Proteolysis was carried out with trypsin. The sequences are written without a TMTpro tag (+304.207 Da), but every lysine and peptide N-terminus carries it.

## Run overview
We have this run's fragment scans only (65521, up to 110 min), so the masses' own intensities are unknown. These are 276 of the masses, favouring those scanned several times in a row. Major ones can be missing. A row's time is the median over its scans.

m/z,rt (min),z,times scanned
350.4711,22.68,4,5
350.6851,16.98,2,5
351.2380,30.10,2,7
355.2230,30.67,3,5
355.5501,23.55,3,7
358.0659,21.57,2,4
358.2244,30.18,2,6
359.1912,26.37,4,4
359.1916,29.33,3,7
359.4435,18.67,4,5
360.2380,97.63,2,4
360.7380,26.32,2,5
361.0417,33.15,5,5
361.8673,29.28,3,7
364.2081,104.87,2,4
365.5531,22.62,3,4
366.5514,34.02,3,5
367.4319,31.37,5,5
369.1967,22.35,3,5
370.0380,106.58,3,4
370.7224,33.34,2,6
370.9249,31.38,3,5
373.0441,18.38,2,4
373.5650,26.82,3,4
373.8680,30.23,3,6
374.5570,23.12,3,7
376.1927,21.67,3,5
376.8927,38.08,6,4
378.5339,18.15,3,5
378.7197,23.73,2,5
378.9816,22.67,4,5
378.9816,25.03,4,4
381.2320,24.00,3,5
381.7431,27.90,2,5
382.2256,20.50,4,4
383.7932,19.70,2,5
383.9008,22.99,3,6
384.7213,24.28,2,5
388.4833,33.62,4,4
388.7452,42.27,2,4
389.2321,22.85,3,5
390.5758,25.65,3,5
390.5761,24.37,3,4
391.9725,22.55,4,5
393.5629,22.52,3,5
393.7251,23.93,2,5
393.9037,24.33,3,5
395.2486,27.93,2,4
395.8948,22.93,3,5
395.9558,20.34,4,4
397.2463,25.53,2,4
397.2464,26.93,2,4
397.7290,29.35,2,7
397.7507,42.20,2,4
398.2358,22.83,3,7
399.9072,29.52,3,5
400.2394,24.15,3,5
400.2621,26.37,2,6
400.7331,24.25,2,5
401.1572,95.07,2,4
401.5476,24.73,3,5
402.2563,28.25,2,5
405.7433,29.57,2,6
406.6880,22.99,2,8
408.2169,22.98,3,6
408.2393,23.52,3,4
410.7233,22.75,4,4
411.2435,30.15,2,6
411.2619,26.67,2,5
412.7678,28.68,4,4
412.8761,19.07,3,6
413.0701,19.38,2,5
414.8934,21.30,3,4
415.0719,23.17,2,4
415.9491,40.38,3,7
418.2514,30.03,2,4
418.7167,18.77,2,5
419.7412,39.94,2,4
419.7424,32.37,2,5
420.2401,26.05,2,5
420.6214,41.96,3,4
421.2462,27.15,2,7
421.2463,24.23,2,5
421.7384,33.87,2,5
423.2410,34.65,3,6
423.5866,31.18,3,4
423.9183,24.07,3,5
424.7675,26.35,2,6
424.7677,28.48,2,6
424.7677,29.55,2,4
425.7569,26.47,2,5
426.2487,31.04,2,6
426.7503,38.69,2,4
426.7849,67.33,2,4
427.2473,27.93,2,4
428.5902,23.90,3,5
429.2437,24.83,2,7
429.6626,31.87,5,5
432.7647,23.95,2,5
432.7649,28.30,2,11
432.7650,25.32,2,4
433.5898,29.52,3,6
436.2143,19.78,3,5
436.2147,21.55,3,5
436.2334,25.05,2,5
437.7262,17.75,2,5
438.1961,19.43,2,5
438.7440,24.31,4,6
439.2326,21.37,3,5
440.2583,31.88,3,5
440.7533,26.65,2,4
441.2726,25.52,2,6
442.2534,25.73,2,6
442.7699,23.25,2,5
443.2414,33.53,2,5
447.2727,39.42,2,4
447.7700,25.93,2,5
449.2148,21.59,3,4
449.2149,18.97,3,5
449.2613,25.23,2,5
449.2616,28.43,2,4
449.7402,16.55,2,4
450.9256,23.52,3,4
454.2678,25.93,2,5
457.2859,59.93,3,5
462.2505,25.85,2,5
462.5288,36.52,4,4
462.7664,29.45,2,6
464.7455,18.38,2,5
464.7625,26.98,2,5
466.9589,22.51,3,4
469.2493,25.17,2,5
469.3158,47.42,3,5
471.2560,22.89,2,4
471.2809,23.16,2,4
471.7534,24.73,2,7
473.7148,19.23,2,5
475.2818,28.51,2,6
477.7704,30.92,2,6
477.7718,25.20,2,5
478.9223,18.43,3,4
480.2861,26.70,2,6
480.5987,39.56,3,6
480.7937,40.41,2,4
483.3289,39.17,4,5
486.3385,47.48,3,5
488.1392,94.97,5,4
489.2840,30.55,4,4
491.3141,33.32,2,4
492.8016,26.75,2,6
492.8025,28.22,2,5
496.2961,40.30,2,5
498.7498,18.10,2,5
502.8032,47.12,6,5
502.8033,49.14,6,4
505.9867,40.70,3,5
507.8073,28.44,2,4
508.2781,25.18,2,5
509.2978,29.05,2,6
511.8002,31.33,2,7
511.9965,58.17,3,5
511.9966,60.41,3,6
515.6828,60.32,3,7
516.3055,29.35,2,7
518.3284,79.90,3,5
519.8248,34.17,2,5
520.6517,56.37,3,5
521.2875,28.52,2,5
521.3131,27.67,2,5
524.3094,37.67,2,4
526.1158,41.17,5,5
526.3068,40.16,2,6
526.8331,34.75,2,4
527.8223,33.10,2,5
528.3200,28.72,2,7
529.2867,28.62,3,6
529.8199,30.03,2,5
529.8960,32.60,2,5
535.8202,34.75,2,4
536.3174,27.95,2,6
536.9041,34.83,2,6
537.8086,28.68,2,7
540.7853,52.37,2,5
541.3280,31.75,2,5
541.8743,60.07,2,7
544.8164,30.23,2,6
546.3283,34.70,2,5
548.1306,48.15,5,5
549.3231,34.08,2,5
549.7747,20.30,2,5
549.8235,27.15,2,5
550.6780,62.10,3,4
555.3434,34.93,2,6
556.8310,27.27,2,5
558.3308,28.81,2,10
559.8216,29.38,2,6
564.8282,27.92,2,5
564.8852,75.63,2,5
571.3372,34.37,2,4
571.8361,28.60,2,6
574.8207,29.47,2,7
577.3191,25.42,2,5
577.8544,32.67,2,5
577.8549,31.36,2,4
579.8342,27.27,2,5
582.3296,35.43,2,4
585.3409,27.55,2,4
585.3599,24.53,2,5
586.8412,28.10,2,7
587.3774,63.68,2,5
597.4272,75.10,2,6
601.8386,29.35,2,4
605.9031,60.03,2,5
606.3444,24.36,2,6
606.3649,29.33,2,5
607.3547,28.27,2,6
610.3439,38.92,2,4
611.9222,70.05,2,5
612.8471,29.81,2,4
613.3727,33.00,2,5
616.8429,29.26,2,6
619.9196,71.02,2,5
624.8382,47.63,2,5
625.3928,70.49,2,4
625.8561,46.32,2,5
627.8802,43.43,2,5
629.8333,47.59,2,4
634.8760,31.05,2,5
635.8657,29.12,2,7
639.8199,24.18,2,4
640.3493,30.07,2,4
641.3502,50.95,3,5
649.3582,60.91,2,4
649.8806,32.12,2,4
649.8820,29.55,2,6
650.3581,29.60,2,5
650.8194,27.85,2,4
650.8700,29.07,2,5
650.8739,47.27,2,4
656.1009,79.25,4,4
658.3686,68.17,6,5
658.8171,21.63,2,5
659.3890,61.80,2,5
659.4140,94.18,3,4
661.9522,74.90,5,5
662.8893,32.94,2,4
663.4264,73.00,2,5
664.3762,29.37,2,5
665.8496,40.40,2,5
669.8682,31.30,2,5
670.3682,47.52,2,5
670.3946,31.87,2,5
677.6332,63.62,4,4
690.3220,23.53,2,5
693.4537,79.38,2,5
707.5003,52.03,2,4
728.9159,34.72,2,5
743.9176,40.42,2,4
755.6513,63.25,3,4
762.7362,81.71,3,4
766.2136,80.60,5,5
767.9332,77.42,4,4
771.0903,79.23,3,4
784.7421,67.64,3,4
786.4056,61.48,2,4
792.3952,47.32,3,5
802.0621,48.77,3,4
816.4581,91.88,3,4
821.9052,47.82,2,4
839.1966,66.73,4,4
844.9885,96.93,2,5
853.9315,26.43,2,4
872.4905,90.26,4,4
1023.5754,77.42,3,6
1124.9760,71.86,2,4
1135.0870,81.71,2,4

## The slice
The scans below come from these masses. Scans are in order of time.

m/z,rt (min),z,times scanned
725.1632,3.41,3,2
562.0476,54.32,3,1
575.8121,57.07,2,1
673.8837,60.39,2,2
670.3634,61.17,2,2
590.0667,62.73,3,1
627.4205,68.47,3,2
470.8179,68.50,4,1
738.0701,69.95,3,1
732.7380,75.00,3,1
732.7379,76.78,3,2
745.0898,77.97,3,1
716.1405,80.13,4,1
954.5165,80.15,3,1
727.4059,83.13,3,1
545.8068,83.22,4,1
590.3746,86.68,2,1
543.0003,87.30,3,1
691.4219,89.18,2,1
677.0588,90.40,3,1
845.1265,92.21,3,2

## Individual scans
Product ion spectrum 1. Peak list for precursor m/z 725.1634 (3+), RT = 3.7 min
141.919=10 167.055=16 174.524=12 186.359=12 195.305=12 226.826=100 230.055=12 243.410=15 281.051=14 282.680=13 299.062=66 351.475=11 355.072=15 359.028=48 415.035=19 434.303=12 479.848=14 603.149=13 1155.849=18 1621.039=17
Peptide call: unassigned

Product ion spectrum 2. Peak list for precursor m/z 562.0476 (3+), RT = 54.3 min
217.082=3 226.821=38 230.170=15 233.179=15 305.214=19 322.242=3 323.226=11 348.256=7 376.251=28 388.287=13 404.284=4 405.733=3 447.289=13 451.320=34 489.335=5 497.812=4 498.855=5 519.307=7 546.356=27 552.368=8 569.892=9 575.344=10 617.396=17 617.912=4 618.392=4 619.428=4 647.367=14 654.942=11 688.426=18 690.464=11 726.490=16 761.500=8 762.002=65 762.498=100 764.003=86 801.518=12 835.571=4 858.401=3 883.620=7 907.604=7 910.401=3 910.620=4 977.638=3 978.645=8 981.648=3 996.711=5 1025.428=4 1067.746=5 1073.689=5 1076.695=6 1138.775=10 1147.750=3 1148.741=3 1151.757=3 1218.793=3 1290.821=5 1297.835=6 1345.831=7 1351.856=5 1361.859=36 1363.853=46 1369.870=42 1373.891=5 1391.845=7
Peptide call: AAVAAIKK (prob. 99%)
Peak assignments: whole tag 305.21, a1 348.26, b1 376.25, b2 447.29, y1 451.32, y3 2+ 498.86, b3 546.36, y5 2+ 569.89, b4 617.40, y6 2+ 619.43, y7 2+ 654.94, b5 688.43, b6 801.52, y2 883.62, y3 996.71, y4 1067.75, y5 1138.78

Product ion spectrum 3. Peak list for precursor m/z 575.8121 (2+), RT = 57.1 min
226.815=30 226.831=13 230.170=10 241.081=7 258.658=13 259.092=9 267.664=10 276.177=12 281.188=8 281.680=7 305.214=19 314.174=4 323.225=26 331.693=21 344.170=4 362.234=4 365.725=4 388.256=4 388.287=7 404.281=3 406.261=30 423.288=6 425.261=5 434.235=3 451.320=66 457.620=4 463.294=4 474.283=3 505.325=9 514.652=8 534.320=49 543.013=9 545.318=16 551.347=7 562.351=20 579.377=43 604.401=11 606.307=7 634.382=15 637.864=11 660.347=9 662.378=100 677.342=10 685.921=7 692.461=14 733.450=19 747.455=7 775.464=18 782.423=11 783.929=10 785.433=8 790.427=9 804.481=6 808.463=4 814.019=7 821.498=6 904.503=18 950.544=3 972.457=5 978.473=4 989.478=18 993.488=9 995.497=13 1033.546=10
Peptide call: ADDALWR (prob. 90%)
Peak assignments: whole tag 305.21, y2-NH3 344.17, y3 474.28, y4 545.32, b3 606.31, y5 660.35, b4 677.34, b5 790.43
Probable co-eluting peptide: TQQIEELQK, 3+, precursor 575.67. Ions: y1 451.32, b2 534.32, y2 579.38, b3 662.38, y3 692.46, b4 775.46, b5 904.50, y5 950.54, b6 1033.55

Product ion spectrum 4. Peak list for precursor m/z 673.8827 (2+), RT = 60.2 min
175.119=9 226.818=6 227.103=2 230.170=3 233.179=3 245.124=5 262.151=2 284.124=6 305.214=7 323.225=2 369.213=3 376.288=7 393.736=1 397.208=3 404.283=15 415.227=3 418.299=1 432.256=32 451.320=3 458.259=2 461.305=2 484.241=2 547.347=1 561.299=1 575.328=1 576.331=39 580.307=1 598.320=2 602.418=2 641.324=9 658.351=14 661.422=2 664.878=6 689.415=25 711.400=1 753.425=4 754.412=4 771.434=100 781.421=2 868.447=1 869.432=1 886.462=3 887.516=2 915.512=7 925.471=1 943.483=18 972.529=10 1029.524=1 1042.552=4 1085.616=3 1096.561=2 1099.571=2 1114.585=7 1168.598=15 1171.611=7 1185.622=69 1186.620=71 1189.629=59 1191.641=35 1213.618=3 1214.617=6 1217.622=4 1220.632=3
Peptide call: VGDLPEGLSR (prob. 99%)
Peak assignments: y1 175.12, internal PE 227.10, y2-NH3 245.12, y2 262.15, internal PEG 284.12, whole tag 305.21, a1 376.29, internal LPEG 397.21, b1 404.28, y4-NH3 415.23, y4 432.26, b2 461.31, internal PEGLS 484.24, y5 561.30, b3 576.33, y6-NH3 641.32, y6 658.35, a4 661.42, parent-H2O 2+ 664.88, b4 689.42, y7-H2O 753.43, y7-NH3 754.41, y7 771.43, y8-H2O 868.45, y8-NH3 869.43, y8 886.46, a6 887.52, b6 915.51, y9-H2O 925.47, y9 943.48, b7 972.53, b8 1085.62

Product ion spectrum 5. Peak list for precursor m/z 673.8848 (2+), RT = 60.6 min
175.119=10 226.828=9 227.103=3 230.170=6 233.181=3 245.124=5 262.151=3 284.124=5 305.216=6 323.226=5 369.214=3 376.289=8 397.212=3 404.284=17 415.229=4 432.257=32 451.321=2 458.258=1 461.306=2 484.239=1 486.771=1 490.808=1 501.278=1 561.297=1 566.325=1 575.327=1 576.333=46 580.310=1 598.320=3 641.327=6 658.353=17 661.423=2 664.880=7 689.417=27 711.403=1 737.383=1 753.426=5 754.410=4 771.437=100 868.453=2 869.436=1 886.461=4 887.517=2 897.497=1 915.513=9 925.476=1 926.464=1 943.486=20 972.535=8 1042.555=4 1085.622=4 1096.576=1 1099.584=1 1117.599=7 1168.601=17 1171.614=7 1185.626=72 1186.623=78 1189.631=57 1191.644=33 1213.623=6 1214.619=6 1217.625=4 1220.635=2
Same precursor as scan 4 and at about the same time. The peaks in common include scan 4's y1, y2, y4, y5, y6, y7, y8 and y9.
Peptide call: VGDLPEGLSR (prob. 99%)
Peak assignments: y1 175.12, internal PE 227.10, y2-NH3 245.12, y2 262.15, internal PEG 284.12, whole tag 305.22, a1 376.29, internal LPEG 397.21, b1 404.28, y4-NH3 415.23, y4 432.26, b2 461.31, internal PEGLS 484.24, y5 561.30, b3 576.33, y6-NH3 641.33, y6 658.35, a4 661.42, parent-H2O 2+ 664.88, b4 689.42, y7-H2O 753.43, y7-NH3 754.41, y7 771.44, y8-H2O 868.45, y8-NH3 869.44, y8 886.46, a6 887.52, b6-H2O 897.50, b6 915.51, y9-H2O 925.48, y9-NH3 926.46, y9 943.49, b7 972.54, b8 1085.62

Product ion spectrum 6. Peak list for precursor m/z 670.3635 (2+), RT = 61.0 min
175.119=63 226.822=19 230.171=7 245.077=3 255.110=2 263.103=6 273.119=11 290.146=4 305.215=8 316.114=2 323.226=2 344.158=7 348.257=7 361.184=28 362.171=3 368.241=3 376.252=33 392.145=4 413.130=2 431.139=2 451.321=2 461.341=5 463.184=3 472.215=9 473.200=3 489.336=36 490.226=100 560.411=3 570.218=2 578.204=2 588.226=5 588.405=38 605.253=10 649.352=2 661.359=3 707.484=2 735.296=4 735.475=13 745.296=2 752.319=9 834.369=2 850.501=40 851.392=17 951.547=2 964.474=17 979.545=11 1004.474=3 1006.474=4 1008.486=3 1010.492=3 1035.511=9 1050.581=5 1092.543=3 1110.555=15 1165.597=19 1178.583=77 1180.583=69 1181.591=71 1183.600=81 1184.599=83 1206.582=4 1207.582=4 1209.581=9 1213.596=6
Peptide call: AIVFDEADR (prob. 99%)
Peak assignments: y1 175.12, internal DE 245.08, internal FD 263.10, y2-NH3 273.12, y2 290.15, whole tag 305.22, internal DEA 316.11, y3-NH3 344.16, a1 348.26, y3 361.18, internal VFD 362.17, b1 376.25, internal FDE 392.15, internal DEAD 431.14, a2 461.34, internal FDEA 463.18, y4-H2O 472.22, y4-NH3 473.20, b2 489.34, y4 490.23, a3 560.41, y5-NH3 588.23, b3 588.41, y5 605.25, parent-H2O 2+ 661.36, a4 707.48, y6-NH3 735.30, b4 735.48, y6 752.32, y7-NH3 834.37, b5 850.50, y7 851.39, a6 951.55, y8 964.47, b6 979.55, b7 1050.58, b8 1165.60

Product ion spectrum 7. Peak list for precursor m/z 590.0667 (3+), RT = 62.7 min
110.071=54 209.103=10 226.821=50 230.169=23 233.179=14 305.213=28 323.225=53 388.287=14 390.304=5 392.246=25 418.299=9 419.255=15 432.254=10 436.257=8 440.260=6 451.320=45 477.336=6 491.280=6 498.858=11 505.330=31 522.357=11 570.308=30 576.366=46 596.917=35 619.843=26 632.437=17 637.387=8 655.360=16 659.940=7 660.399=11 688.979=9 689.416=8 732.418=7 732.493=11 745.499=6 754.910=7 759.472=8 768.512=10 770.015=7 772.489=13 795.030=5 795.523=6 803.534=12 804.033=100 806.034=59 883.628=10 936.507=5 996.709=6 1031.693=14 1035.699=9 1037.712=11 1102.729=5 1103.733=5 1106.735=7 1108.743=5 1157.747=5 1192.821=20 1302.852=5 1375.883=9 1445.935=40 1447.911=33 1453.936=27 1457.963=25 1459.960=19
Peptide call: SIAPVLKK (prob. 99%)
Peak assignments: whole tag 305.21, b1 392.25, y1 451.32, a2 477.34, y3 2+ 498.86, b2 505.33, b3 576.37, y5 2+ 596.92, y6 2+ 632.44, y7 2+ 688.98, b5 772.49, y2 883.63, y3 996.71, y5 1192.82

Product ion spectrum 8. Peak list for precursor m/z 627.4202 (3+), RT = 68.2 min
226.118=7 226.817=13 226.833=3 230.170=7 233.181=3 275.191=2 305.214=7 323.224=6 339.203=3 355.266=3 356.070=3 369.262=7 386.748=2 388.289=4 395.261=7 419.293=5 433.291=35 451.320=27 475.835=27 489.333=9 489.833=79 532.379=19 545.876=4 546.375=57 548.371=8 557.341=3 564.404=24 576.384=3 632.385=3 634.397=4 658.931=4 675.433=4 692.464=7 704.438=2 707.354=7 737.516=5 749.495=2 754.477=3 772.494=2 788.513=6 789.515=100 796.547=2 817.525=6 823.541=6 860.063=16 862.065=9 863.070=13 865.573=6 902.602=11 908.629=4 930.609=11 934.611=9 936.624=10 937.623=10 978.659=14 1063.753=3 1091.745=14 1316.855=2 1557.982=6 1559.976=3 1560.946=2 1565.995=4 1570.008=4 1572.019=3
Peptide call: KQLIPQLK (prob. 99%)
Peak assignments: internal PQ 226.12, whole tag 305.21, internal IPQ 339.20, b1 2+ 369.26, y4-NH3 2+ 386.75, y4 2+ 395.26, b2 2+ 433.29, y1 451.32, b3 2+ 489.83, b4 2+ 546.38, y2 564.40, b6 2+ 658.93, y3-NH3 675.43, y3 692.46, b1 737.52, y4-NH3 772.49, y4 789.52, b2 865.57, y5 902.60, b3 978.66, a4 1063.75, b4 1091.75, b6 1316.86

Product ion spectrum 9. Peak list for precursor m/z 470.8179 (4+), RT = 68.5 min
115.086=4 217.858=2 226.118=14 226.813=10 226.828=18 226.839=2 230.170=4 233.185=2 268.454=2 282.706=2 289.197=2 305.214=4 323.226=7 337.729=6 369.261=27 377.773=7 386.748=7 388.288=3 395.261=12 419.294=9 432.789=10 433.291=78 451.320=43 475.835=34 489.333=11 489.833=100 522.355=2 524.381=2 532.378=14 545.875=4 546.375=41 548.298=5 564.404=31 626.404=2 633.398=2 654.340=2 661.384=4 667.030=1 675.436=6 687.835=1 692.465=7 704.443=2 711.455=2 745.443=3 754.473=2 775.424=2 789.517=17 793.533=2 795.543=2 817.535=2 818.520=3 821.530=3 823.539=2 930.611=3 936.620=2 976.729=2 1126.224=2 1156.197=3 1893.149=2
Same neutral mass as scan 8, at another charge and at about the same time. The peaks in common include that scan's b2 2+, b3 2+, b4 2+, y1, y2, y3, y4 and y4 2+.
Peptide call: KQLIPQLK (prob. 99%)
Peak assignments: internal PQ 226.12, y2 2+ 282.71, whole tag 305.21, b1 2+ 369.26, y4-NH3 2+ 386.75, y4 2+ 395.26, b2 2+ 433.29, y1 451.32, b3 2+ 489.83, b4 2+ 546.38, y2 564.40, y3-NH3 675.44, y3 692.47, y4 789.52

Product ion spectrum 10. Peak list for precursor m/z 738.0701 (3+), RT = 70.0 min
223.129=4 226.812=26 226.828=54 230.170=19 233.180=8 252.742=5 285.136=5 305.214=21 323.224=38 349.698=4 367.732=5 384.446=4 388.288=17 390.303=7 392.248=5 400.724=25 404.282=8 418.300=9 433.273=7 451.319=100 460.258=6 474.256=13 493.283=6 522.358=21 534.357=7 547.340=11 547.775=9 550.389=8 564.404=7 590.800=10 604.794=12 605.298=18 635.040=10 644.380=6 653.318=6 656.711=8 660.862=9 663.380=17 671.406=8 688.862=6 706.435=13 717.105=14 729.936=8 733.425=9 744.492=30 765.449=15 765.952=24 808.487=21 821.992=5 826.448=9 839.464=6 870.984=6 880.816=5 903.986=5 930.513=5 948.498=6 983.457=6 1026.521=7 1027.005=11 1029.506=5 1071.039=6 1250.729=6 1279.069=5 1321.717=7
Peptide call: VAGMHFM(+15.99)NPVPLM(+15.99)K (prob. 99%)
Peak assignments: whole tag 305.21, b5 2+ 400.72, b1 404.28, y1 451.32, b6 2+ 474.26, y2-CH4SO 534.36, b7 2+ 547.78, b8 2+ 604.79, b9 2+ 653.32, b4 663.38, y4-CH4SO 744.49, y4 808.49

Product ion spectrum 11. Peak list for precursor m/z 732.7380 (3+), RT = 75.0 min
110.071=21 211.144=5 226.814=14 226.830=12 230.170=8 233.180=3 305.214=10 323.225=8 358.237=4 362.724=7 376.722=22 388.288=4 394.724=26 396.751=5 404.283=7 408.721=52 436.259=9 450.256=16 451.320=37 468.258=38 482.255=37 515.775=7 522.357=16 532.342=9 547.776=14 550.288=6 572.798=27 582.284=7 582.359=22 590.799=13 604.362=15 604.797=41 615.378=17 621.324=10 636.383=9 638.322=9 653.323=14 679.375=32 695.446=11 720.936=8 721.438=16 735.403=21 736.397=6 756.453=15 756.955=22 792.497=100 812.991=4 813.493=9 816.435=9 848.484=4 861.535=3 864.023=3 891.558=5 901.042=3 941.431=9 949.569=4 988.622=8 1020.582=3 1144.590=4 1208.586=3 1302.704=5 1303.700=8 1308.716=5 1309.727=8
Against scan 10, the neutral mass is about 16.00 Da lighter. The peaks in common include scan 10's b1, b7 2+, b8 2+, b9 2+ and y1. Shifted by that mass: scan 10's y4 to 792.50.
Peptide call: VAGM(+15.99)HFMNPVPLMK (prob. 99%)
Peak assignments: imm(H) 110.07, internal PL 211.14, whole tag 305.21, y4 2+ 396.75, b1 404.28, b5 2+ 408.72, y1 451.32, b6 2+ 482.26, b3 532.34, b7 2+ 547.78, y2 582.36, b8 2+ 604.80, b4-CH4SO 615.38, b9 2+ 653.32, b4 679.38, y3 695.45, y4 792.50, b5 816.44, y5 891.56, y6 988.62, b8-CH4SO 1144.59, b8 1208.59

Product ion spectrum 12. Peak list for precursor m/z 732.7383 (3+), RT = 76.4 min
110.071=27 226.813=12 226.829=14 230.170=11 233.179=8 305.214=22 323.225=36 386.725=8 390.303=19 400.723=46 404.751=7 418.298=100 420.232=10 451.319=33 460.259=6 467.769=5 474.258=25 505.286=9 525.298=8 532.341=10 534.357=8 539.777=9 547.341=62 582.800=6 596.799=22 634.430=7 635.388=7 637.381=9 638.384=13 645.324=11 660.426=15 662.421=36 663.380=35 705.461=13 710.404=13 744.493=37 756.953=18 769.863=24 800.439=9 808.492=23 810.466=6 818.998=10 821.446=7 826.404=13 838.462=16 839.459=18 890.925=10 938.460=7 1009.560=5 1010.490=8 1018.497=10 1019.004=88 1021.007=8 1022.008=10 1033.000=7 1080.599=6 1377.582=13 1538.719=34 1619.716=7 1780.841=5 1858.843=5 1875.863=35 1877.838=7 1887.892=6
Compared with scan 10, the neutral mass is about 16.00 Da lighter. The peaks in common include that scan's b4, b5 2+, b6 2+, y1 and y4. Shifted by that mass, divided by the ion's charge: scan 10's b7 2+ to 539.78, b8 2+ to 596.80, b9 2+ to 645.32.
Peptide call: VAGMHFMNPVPLM(+15.99)K (prob. 99%)
Peak assignments: imm(H) 110.07, whole tag 305.21, b5 2+ 400.72, y4 2+ 404.75, y1 451.32, b6 2+ 474.26, b3 532.34, y2-CH4SO 534.36, b7 2+ 539.78, b8 2+ 596.80, a4 635.39, b9 2+ 645.32, b4 663.38, y4-CH4SO 744.49, b5 800.44, y4 808.49

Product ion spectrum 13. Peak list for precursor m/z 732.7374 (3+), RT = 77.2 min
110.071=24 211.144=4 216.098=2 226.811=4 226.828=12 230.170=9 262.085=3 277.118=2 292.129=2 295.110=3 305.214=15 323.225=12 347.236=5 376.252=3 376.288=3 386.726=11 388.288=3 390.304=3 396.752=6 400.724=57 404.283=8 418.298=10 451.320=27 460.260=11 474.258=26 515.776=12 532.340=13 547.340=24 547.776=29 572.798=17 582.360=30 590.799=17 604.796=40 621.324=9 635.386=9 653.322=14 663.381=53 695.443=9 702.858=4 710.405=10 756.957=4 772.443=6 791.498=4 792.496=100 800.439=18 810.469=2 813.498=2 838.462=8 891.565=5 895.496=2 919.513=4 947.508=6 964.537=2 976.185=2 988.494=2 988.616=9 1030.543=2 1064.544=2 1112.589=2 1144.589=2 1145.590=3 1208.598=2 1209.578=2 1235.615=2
The same precursor as scan 11, but 2 min later. A modification may sit on another residue here, which would move the fragments between the two sites. The peaks in common include that scan's b9 2+, y1, y2, y3, y4, y4 2+, y5 and y6.
Peptide call: VAGMHFM(+15.99)NPVPLMK (prob. 99%)
Peak assignments: imm(H) 110.07, internal PL 211.14, internal M(+15.99)N 262.09, internal FM(+15.99) 295.11, whole tag 305.21, a1 376.29, y4 2+ 396.75, b5 2+ 400.72, b1 404.28, y1 451.32, b6 2+ 474.26, b3 532.34, b7 2+ 547.78, y2 582.36, b8 2+ 604.80, a4 635.39, b9 2+ 653.32, b4 663.38, y3 695.44, b10 2+ 702.86, a5 772.44, y4 792.50, b5 800.44, y5 891.57, a6 919.51, b6 947.51, y6 988.62, b7-CH4SO 1030.54, b8-CH4SO 1144.59, b8-CH4SO isotope 1145.59

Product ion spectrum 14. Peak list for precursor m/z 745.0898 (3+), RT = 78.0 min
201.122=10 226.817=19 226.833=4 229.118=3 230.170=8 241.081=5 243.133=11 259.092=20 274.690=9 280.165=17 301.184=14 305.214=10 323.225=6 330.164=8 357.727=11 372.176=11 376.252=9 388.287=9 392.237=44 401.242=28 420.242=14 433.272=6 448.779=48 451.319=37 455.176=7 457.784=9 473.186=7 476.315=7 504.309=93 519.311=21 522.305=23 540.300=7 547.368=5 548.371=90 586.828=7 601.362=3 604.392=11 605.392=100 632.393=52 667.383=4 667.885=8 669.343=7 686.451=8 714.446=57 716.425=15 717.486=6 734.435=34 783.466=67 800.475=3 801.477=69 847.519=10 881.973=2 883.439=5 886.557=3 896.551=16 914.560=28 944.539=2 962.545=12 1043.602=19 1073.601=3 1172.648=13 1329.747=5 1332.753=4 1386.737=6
Peptide call: AGAPLSIEEVDLEGPK (prob. 99%)
Peak assignments: internal LS 201.12, internal EV 229.12, internal EE-H2O 241.08, internal IE 243.13, internal EE 259.09, y2 2+ 274.69, whole tag 305.21, internal SIE 330.16, internal IEE 372.18, b1 376.25, b2 433.27, y1 451.32, internal EEVD 473.19, a3 476.32, b3 504.31, y7-H2O 2+ 522.31, internal PLSIE 540.30, y2 548.37, y8-H2O 2+ 586.83, b4 601.36, y3 605.39, internal PLSIEE 669.34, a5 686.45, b5 714.45, y4-H2O 716.43, y4 734.44, b6-H2O 783.47, b6 801.48, y5 847.52, b7-H2O 896.55, b7 914.56, y6-H2O 944.54, y6 962.55, b8 1043.60, b9 1172.65, b11 1386.74

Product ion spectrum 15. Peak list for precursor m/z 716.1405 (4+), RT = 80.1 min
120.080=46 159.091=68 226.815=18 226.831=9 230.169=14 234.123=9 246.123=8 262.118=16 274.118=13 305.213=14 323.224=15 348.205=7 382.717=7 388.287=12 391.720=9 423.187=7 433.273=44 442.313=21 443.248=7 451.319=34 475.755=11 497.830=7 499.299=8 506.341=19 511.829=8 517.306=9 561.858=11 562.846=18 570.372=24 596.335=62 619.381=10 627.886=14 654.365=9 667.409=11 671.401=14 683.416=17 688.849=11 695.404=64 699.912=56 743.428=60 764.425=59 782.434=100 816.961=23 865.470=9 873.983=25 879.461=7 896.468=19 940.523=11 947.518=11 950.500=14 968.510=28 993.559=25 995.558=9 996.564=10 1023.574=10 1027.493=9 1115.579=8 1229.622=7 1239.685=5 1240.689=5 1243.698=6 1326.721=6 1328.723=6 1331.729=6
Peptide call: QYVSWFNFSGSDQQKK (prob. 99%)
Peak assignments: imm(F) 120.08, imm(W) 159.09, internal FN-CO 234.12, internal SW-CO 246.12, internal FN 262.12, internal SW 274.12, whole tag 305.21, b1 433.27, y2 2+ 442.31, y1 451.32, y3-NH3 2+ 497.83, y3 2+ 506.34, y4-NH3 2+ 561.86, y4 2+ 570.37, b2 596.34, y5 2+ 627.89, a3 667.41, y6 2+ 671.40, b3 695.40, y7 2+ 699.91, y8 2+ 743.43, b4-H2O 764.43, b4 782.43, y9 2+ 816.96, y10-NH3 2+ 865.47, y10 2+ 873.98, a5 940.52, y11 2+ 947.52, b5-H2O 950.50, b5 968.51, b6 1115.58, b7 1229.62

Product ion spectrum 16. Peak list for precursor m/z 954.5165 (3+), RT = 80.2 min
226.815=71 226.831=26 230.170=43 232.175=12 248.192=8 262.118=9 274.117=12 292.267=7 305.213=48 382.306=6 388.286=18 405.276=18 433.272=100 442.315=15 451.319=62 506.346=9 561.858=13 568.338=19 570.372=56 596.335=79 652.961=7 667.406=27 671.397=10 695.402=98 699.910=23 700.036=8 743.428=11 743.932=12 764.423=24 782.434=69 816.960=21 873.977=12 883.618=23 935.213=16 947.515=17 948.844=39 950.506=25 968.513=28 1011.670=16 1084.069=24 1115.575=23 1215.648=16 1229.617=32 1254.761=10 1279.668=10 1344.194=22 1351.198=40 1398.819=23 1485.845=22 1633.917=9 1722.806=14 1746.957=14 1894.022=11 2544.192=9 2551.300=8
Same neutral mass as scan 15, in a different charge state and at about the same time. Recurring here: scan 15's y3 2+, y4 2+, y6 2+, y7 2+, y8 2+, y9 2+, y10 2+ and y11 2+.
Peptide call: QYVSWFNFSGSDQQKK (prob. 99%)
Peak assignments: internal FN 262.12, internal SW 274.12, whole tag 305.21, a1 405.28, b1 433.27, y2 2+ 442.32, y1 451.32, y3 2+ 506.35, y4-NH3 2+ 561.86, a2 568.34, y4 2+ 570.37, b2 596.34, a3 667.41, y6 2+ 671.40, b3 695.40, y7 2+ 699.91, y8 2+ 743.43, y8 2+ isotope 743.93, b4-H2O 764.42, b4 782.43, y9 2+ 816.96, y10 2+ 873.98, y2 883.62, y11 2+ 947.52, parent-NH3 3+ 948.84, b5-H2O 950.51, b5 968.51, y3 1011.67, y13 2+ 1084.07, b6 1115.58, b7 1229.62, y5 1254.76, y7 1398.82, y8 1485.85, b12 1722.81, y10 1746.96, y11 1894.02

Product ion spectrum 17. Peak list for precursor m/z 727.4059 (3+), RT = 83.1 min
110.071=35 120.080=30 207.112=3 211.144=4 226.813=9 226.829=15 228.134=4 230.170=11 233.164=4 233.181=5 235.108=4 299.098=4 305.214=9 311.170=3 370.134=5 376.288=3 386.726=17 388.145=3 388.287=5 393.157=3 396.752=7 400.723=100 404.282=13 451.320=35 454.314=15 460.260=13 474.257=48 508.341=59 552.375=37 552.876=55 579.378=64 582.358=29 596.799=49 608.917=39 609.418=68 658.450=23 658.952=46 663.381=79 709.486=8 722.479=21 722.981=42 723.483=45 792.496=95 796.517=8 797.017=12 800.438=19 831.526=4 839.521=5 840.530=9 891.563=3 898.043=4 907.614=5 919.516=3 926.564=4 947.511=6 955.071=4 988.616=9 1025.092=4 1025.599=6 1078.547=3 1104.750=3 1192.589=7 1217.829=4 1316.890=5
Against scan 13, the neutral mass is about 15.99 Da lighter. Recurring here: that scan's b6, b6 2+, y1, y2, y4, y4 2+, y5 and y6. Shifted by that mass, divided by the ion's charge: scan 13's b8 2+ to 596.80.
Peptide call: VAGMHFMNPVPLMK (prob. 99%)
Peak assignments: imm(H) 110.07, imm(F) 120.08, internal PL 211.14, whole tag 305.21, internal NPV 311.17, a1 376.29, internal FMN 393.16, y4 2+ 396.75, b5 2+ 400.72, b1 404.28, y1 451.32, b6 2+ 474.26, y2 582.36, b8 2+ 596.80, b4 663.38, y4 792.50, b5 800.44, y5 891.56, a6 919.52, b6 947.51, y6 988.62, b7 1078.55, b8 1192.59

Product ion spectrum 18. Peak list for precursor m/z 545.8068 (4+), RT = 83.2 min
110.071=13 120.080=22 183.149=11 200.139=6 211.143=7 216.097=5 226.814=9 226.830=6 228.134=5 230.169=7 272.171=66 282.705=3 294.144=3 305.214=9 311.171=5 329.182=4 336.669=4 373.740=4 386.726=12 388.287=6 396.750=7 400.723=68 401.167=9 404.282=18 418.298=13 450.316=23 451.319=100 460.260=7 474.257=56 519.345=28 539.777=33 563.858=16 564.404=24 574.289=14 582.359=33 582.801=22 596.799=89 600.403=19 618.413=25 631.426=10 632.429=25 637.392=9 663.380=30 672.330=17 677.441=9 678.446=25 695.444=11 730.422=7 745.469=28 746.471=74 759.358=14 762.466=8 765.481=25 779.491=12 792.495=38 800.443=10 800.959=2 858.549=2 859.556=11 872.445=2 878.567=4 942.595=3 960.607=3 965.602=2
Same neutral mass as scan 17, at another charge and at about the same time. Recurring here: scan 17's b5, b5 2+, b6 2+, b8 2+, y1, y2, y4 and y4 2+.
Peptide call: VAGMHFMNPVPLMK (prob. 99%)
Peak assignments: imm(H) 110.07, imm(F) 120.08, internal PL-CO 183.15, internal PL 211.14, whole tag 305.21, internal NPV 311.17, y4 2+ 396.75, b5 2+ 400.72, b1 404.28, y1 451.32, b6 2+ 474.26, b7 2+ 539.78, y2 582.36, b8 2+ 596.80, b4 663.38, y3 695.44, y4 792.50, b5 800.44

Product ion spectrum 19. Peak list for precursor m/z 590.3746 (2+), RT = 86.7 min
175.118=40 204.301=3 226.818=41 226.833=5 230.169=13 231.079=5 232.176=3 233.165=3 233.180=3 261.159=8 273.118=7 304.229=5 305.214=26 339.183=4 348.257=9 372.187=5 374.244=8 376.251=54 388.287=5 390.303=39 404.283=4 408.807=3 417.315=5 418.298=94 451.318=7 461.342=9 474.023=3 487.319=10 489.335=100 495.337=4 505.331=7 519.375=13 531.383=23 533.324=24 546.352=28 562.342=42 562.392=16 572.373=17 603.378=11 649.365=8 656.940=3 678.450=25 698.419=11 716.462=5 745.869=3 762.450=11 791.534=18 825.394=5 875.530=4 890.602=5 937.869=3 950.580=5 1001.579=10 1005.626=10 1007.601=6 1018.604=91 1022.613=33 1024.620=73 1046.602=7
Peptide call: ILFLVDR (prob. 98%)
Peak assignments: y1 175.12, y2-NH3 273.12, whole tag 305.21, y3-NH3 372.19, internal LFL 374.24, a1 390.30, b1 418.30, b2 531.38, y5 649.37, b3 678.45, y6 762.45, b4 791.53, b5 890.60, b6 1005.63

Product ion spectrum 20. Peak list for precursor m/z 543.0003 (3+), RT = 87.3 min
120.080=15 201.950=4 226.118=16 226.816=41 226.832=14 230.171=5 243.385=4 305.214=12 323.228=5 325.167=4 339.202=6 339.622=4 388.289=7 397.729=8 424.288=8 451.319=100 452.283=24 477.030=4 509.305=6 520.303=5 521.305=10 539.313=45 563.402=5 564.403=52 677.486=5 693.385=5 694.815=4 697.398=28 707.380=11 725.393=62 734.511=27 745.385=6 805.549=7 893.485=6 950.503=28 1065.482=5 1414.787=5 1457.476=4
Peptide call: FSWPAGLIK (prob. 99%)
Peak assignments: imm(F) 120.08, internal PAG 226.12, whole tag 305.21, internal PAGL 339.20, a1 424.29, y1 451.32, b1 452.28, b2-H2O 521.31, b2 539.31, y2 564.40, y3 677.49, a3 697.40, b3-H2O 707.38, b3 725.39, y4 734.51, y5 805.55, b5 893.49, b6 950.50

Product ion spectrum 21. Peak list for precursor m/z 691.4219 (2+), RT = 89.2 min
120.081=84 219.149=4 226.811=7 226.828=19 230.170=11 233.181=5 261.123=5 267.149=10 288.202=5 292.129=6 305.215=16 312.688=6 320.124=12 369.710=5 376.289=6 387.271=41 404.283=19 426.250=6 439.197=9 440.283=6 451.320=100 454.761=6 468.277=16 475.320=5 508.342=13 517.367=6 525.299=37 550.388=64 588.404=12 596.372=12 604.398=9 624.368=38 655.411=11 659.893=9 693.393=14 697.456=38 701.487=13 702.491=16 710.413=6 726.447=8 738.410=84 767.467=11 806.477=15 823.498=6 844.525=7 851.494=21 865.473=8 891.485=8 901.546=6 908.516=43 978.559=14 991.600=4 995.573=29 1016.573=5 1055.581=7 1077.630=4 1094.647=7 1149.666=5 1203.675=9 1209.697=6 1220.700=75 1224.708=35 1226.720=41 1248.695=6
Peptide call: VLSYLDVLR (prob. 90%)
Peak assignments: y2 288.20, whole tag 305.22, a1 376.29, y3 387.27, b1 404.28, b2 517.37, b3 604.40, b4 767.47, y7 865.47, y8 978.56, b6 995.57, b7 1094.65

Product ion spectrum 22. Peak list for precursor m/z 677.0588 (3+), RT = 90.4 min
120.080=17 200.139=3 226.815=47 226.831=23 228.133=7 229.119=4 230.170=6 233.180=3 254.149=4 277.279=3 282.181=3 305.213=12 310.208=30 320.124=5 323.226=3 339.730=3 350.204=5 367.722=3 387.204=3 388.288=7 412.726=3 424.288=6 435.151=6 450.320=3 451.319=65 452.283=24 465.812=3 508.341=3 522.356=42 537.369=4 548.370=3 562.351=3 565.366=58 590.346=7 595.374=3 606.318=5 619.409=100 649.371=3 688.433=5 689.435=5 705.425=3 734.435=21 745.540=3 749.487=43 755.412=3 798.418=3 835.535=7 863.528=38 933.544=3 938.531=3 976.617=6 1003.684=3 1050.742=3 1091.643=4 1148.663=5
Peptide call: FLLANLN(+0.98)GFDPAK (prob. 90%)
Peak assignments: imm(F) 120.08, internal NL-CO 200.14, internal NL 228.13, internal LN(+0.98) 229.12, whole tag 305.21, y3 2+ 310.21, internal N(+0.98)GF 320.12, y4 2+ 367.72, a1 424.29, internal N(+0.98)GFD 435.15, y1 451.32, b1 452.28, y2 522.36, a2 537.37, b2 565.37, y3 619.41, y4 734.44, b4 749.49, a5 835.54, b5 863.53, y6 938.53, b6 976.62, b7 1091.64, b8 1148.66

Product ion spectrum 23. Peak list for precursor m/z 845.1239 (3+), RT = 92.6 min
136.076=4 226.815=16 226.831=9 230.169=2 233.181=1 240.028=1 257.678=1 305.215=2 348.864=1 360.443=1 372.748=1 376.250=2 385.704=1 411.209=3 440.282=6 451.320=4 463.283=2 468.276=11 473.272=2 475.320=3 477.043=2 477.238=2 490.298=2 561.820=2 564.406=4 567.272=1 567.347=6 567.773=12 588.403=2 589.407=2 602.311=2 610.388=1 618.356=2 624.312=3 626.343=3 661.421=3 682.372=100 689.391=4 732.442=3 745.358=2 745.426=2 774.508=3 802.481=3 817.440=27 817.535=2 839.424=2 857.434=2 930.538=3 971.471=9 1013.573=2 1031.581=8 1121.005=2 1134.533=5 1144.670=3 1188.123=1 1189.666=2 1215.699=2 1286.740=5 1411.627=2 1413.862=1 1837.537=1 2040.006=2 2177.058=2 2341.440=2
Peptide call: ASYGSSNYIAAITQLAQTTLR (prob. 99%)
Peak assignments: imm(Y) 136.08, whole tag 305.22, b1 376.25, b2 463.28, y4-NH3 473.27, y4 490.30, y5 618.36, b3 626.34, y6 689.39, y7 802.48, b6-H2O 839.42, b6 857.43, y8 930.54, b7 971.47, y9-H2O 1013.57, y9 1031.58, b8 1134.53, y10 1144.67, y11 1215.70, y12 1286.74

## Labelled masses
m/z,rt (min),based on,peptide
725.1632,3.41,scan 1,unknown
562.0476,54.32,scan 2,AAVAAIKK
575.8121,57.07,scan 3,ADDALWR
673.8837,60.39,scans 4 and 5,VGDLPEGLSR
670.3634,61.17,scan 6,AIVFDEADR
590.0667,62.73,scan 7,SIAPVLKK
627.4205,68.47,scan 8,KQLIPQLK
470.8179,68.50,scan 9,KQLIPQLK
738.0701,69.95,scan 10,VAGMHFM(+15.99)NPVPLM(+15.99)K
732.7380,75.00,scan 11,VAGM(+15.99)HFMNPVPLMK
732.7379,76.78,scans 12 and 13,VAGMHFM(+15.99)NPVPLMK
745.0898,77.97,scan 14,AGAPLSIEEVDLEGPK
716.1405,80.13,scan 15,QYVSWFNFSGSDQQKK
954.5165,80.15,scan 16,QYVSWFNFSGSDQQKK
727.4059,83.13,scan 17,VAGMHFMNPVPLMK
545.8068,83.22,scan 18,VAGMHFMNPVPLMK
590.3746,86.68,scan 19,ILFLVDR
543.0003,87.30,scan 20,FSWPAGLIK
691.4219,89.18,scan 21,VLSYLDVLR
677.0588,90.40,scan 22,FLLANLN(+0.98)GFDPAK
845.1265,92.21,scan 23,ASYGSSNYIAAITQLAQTTLR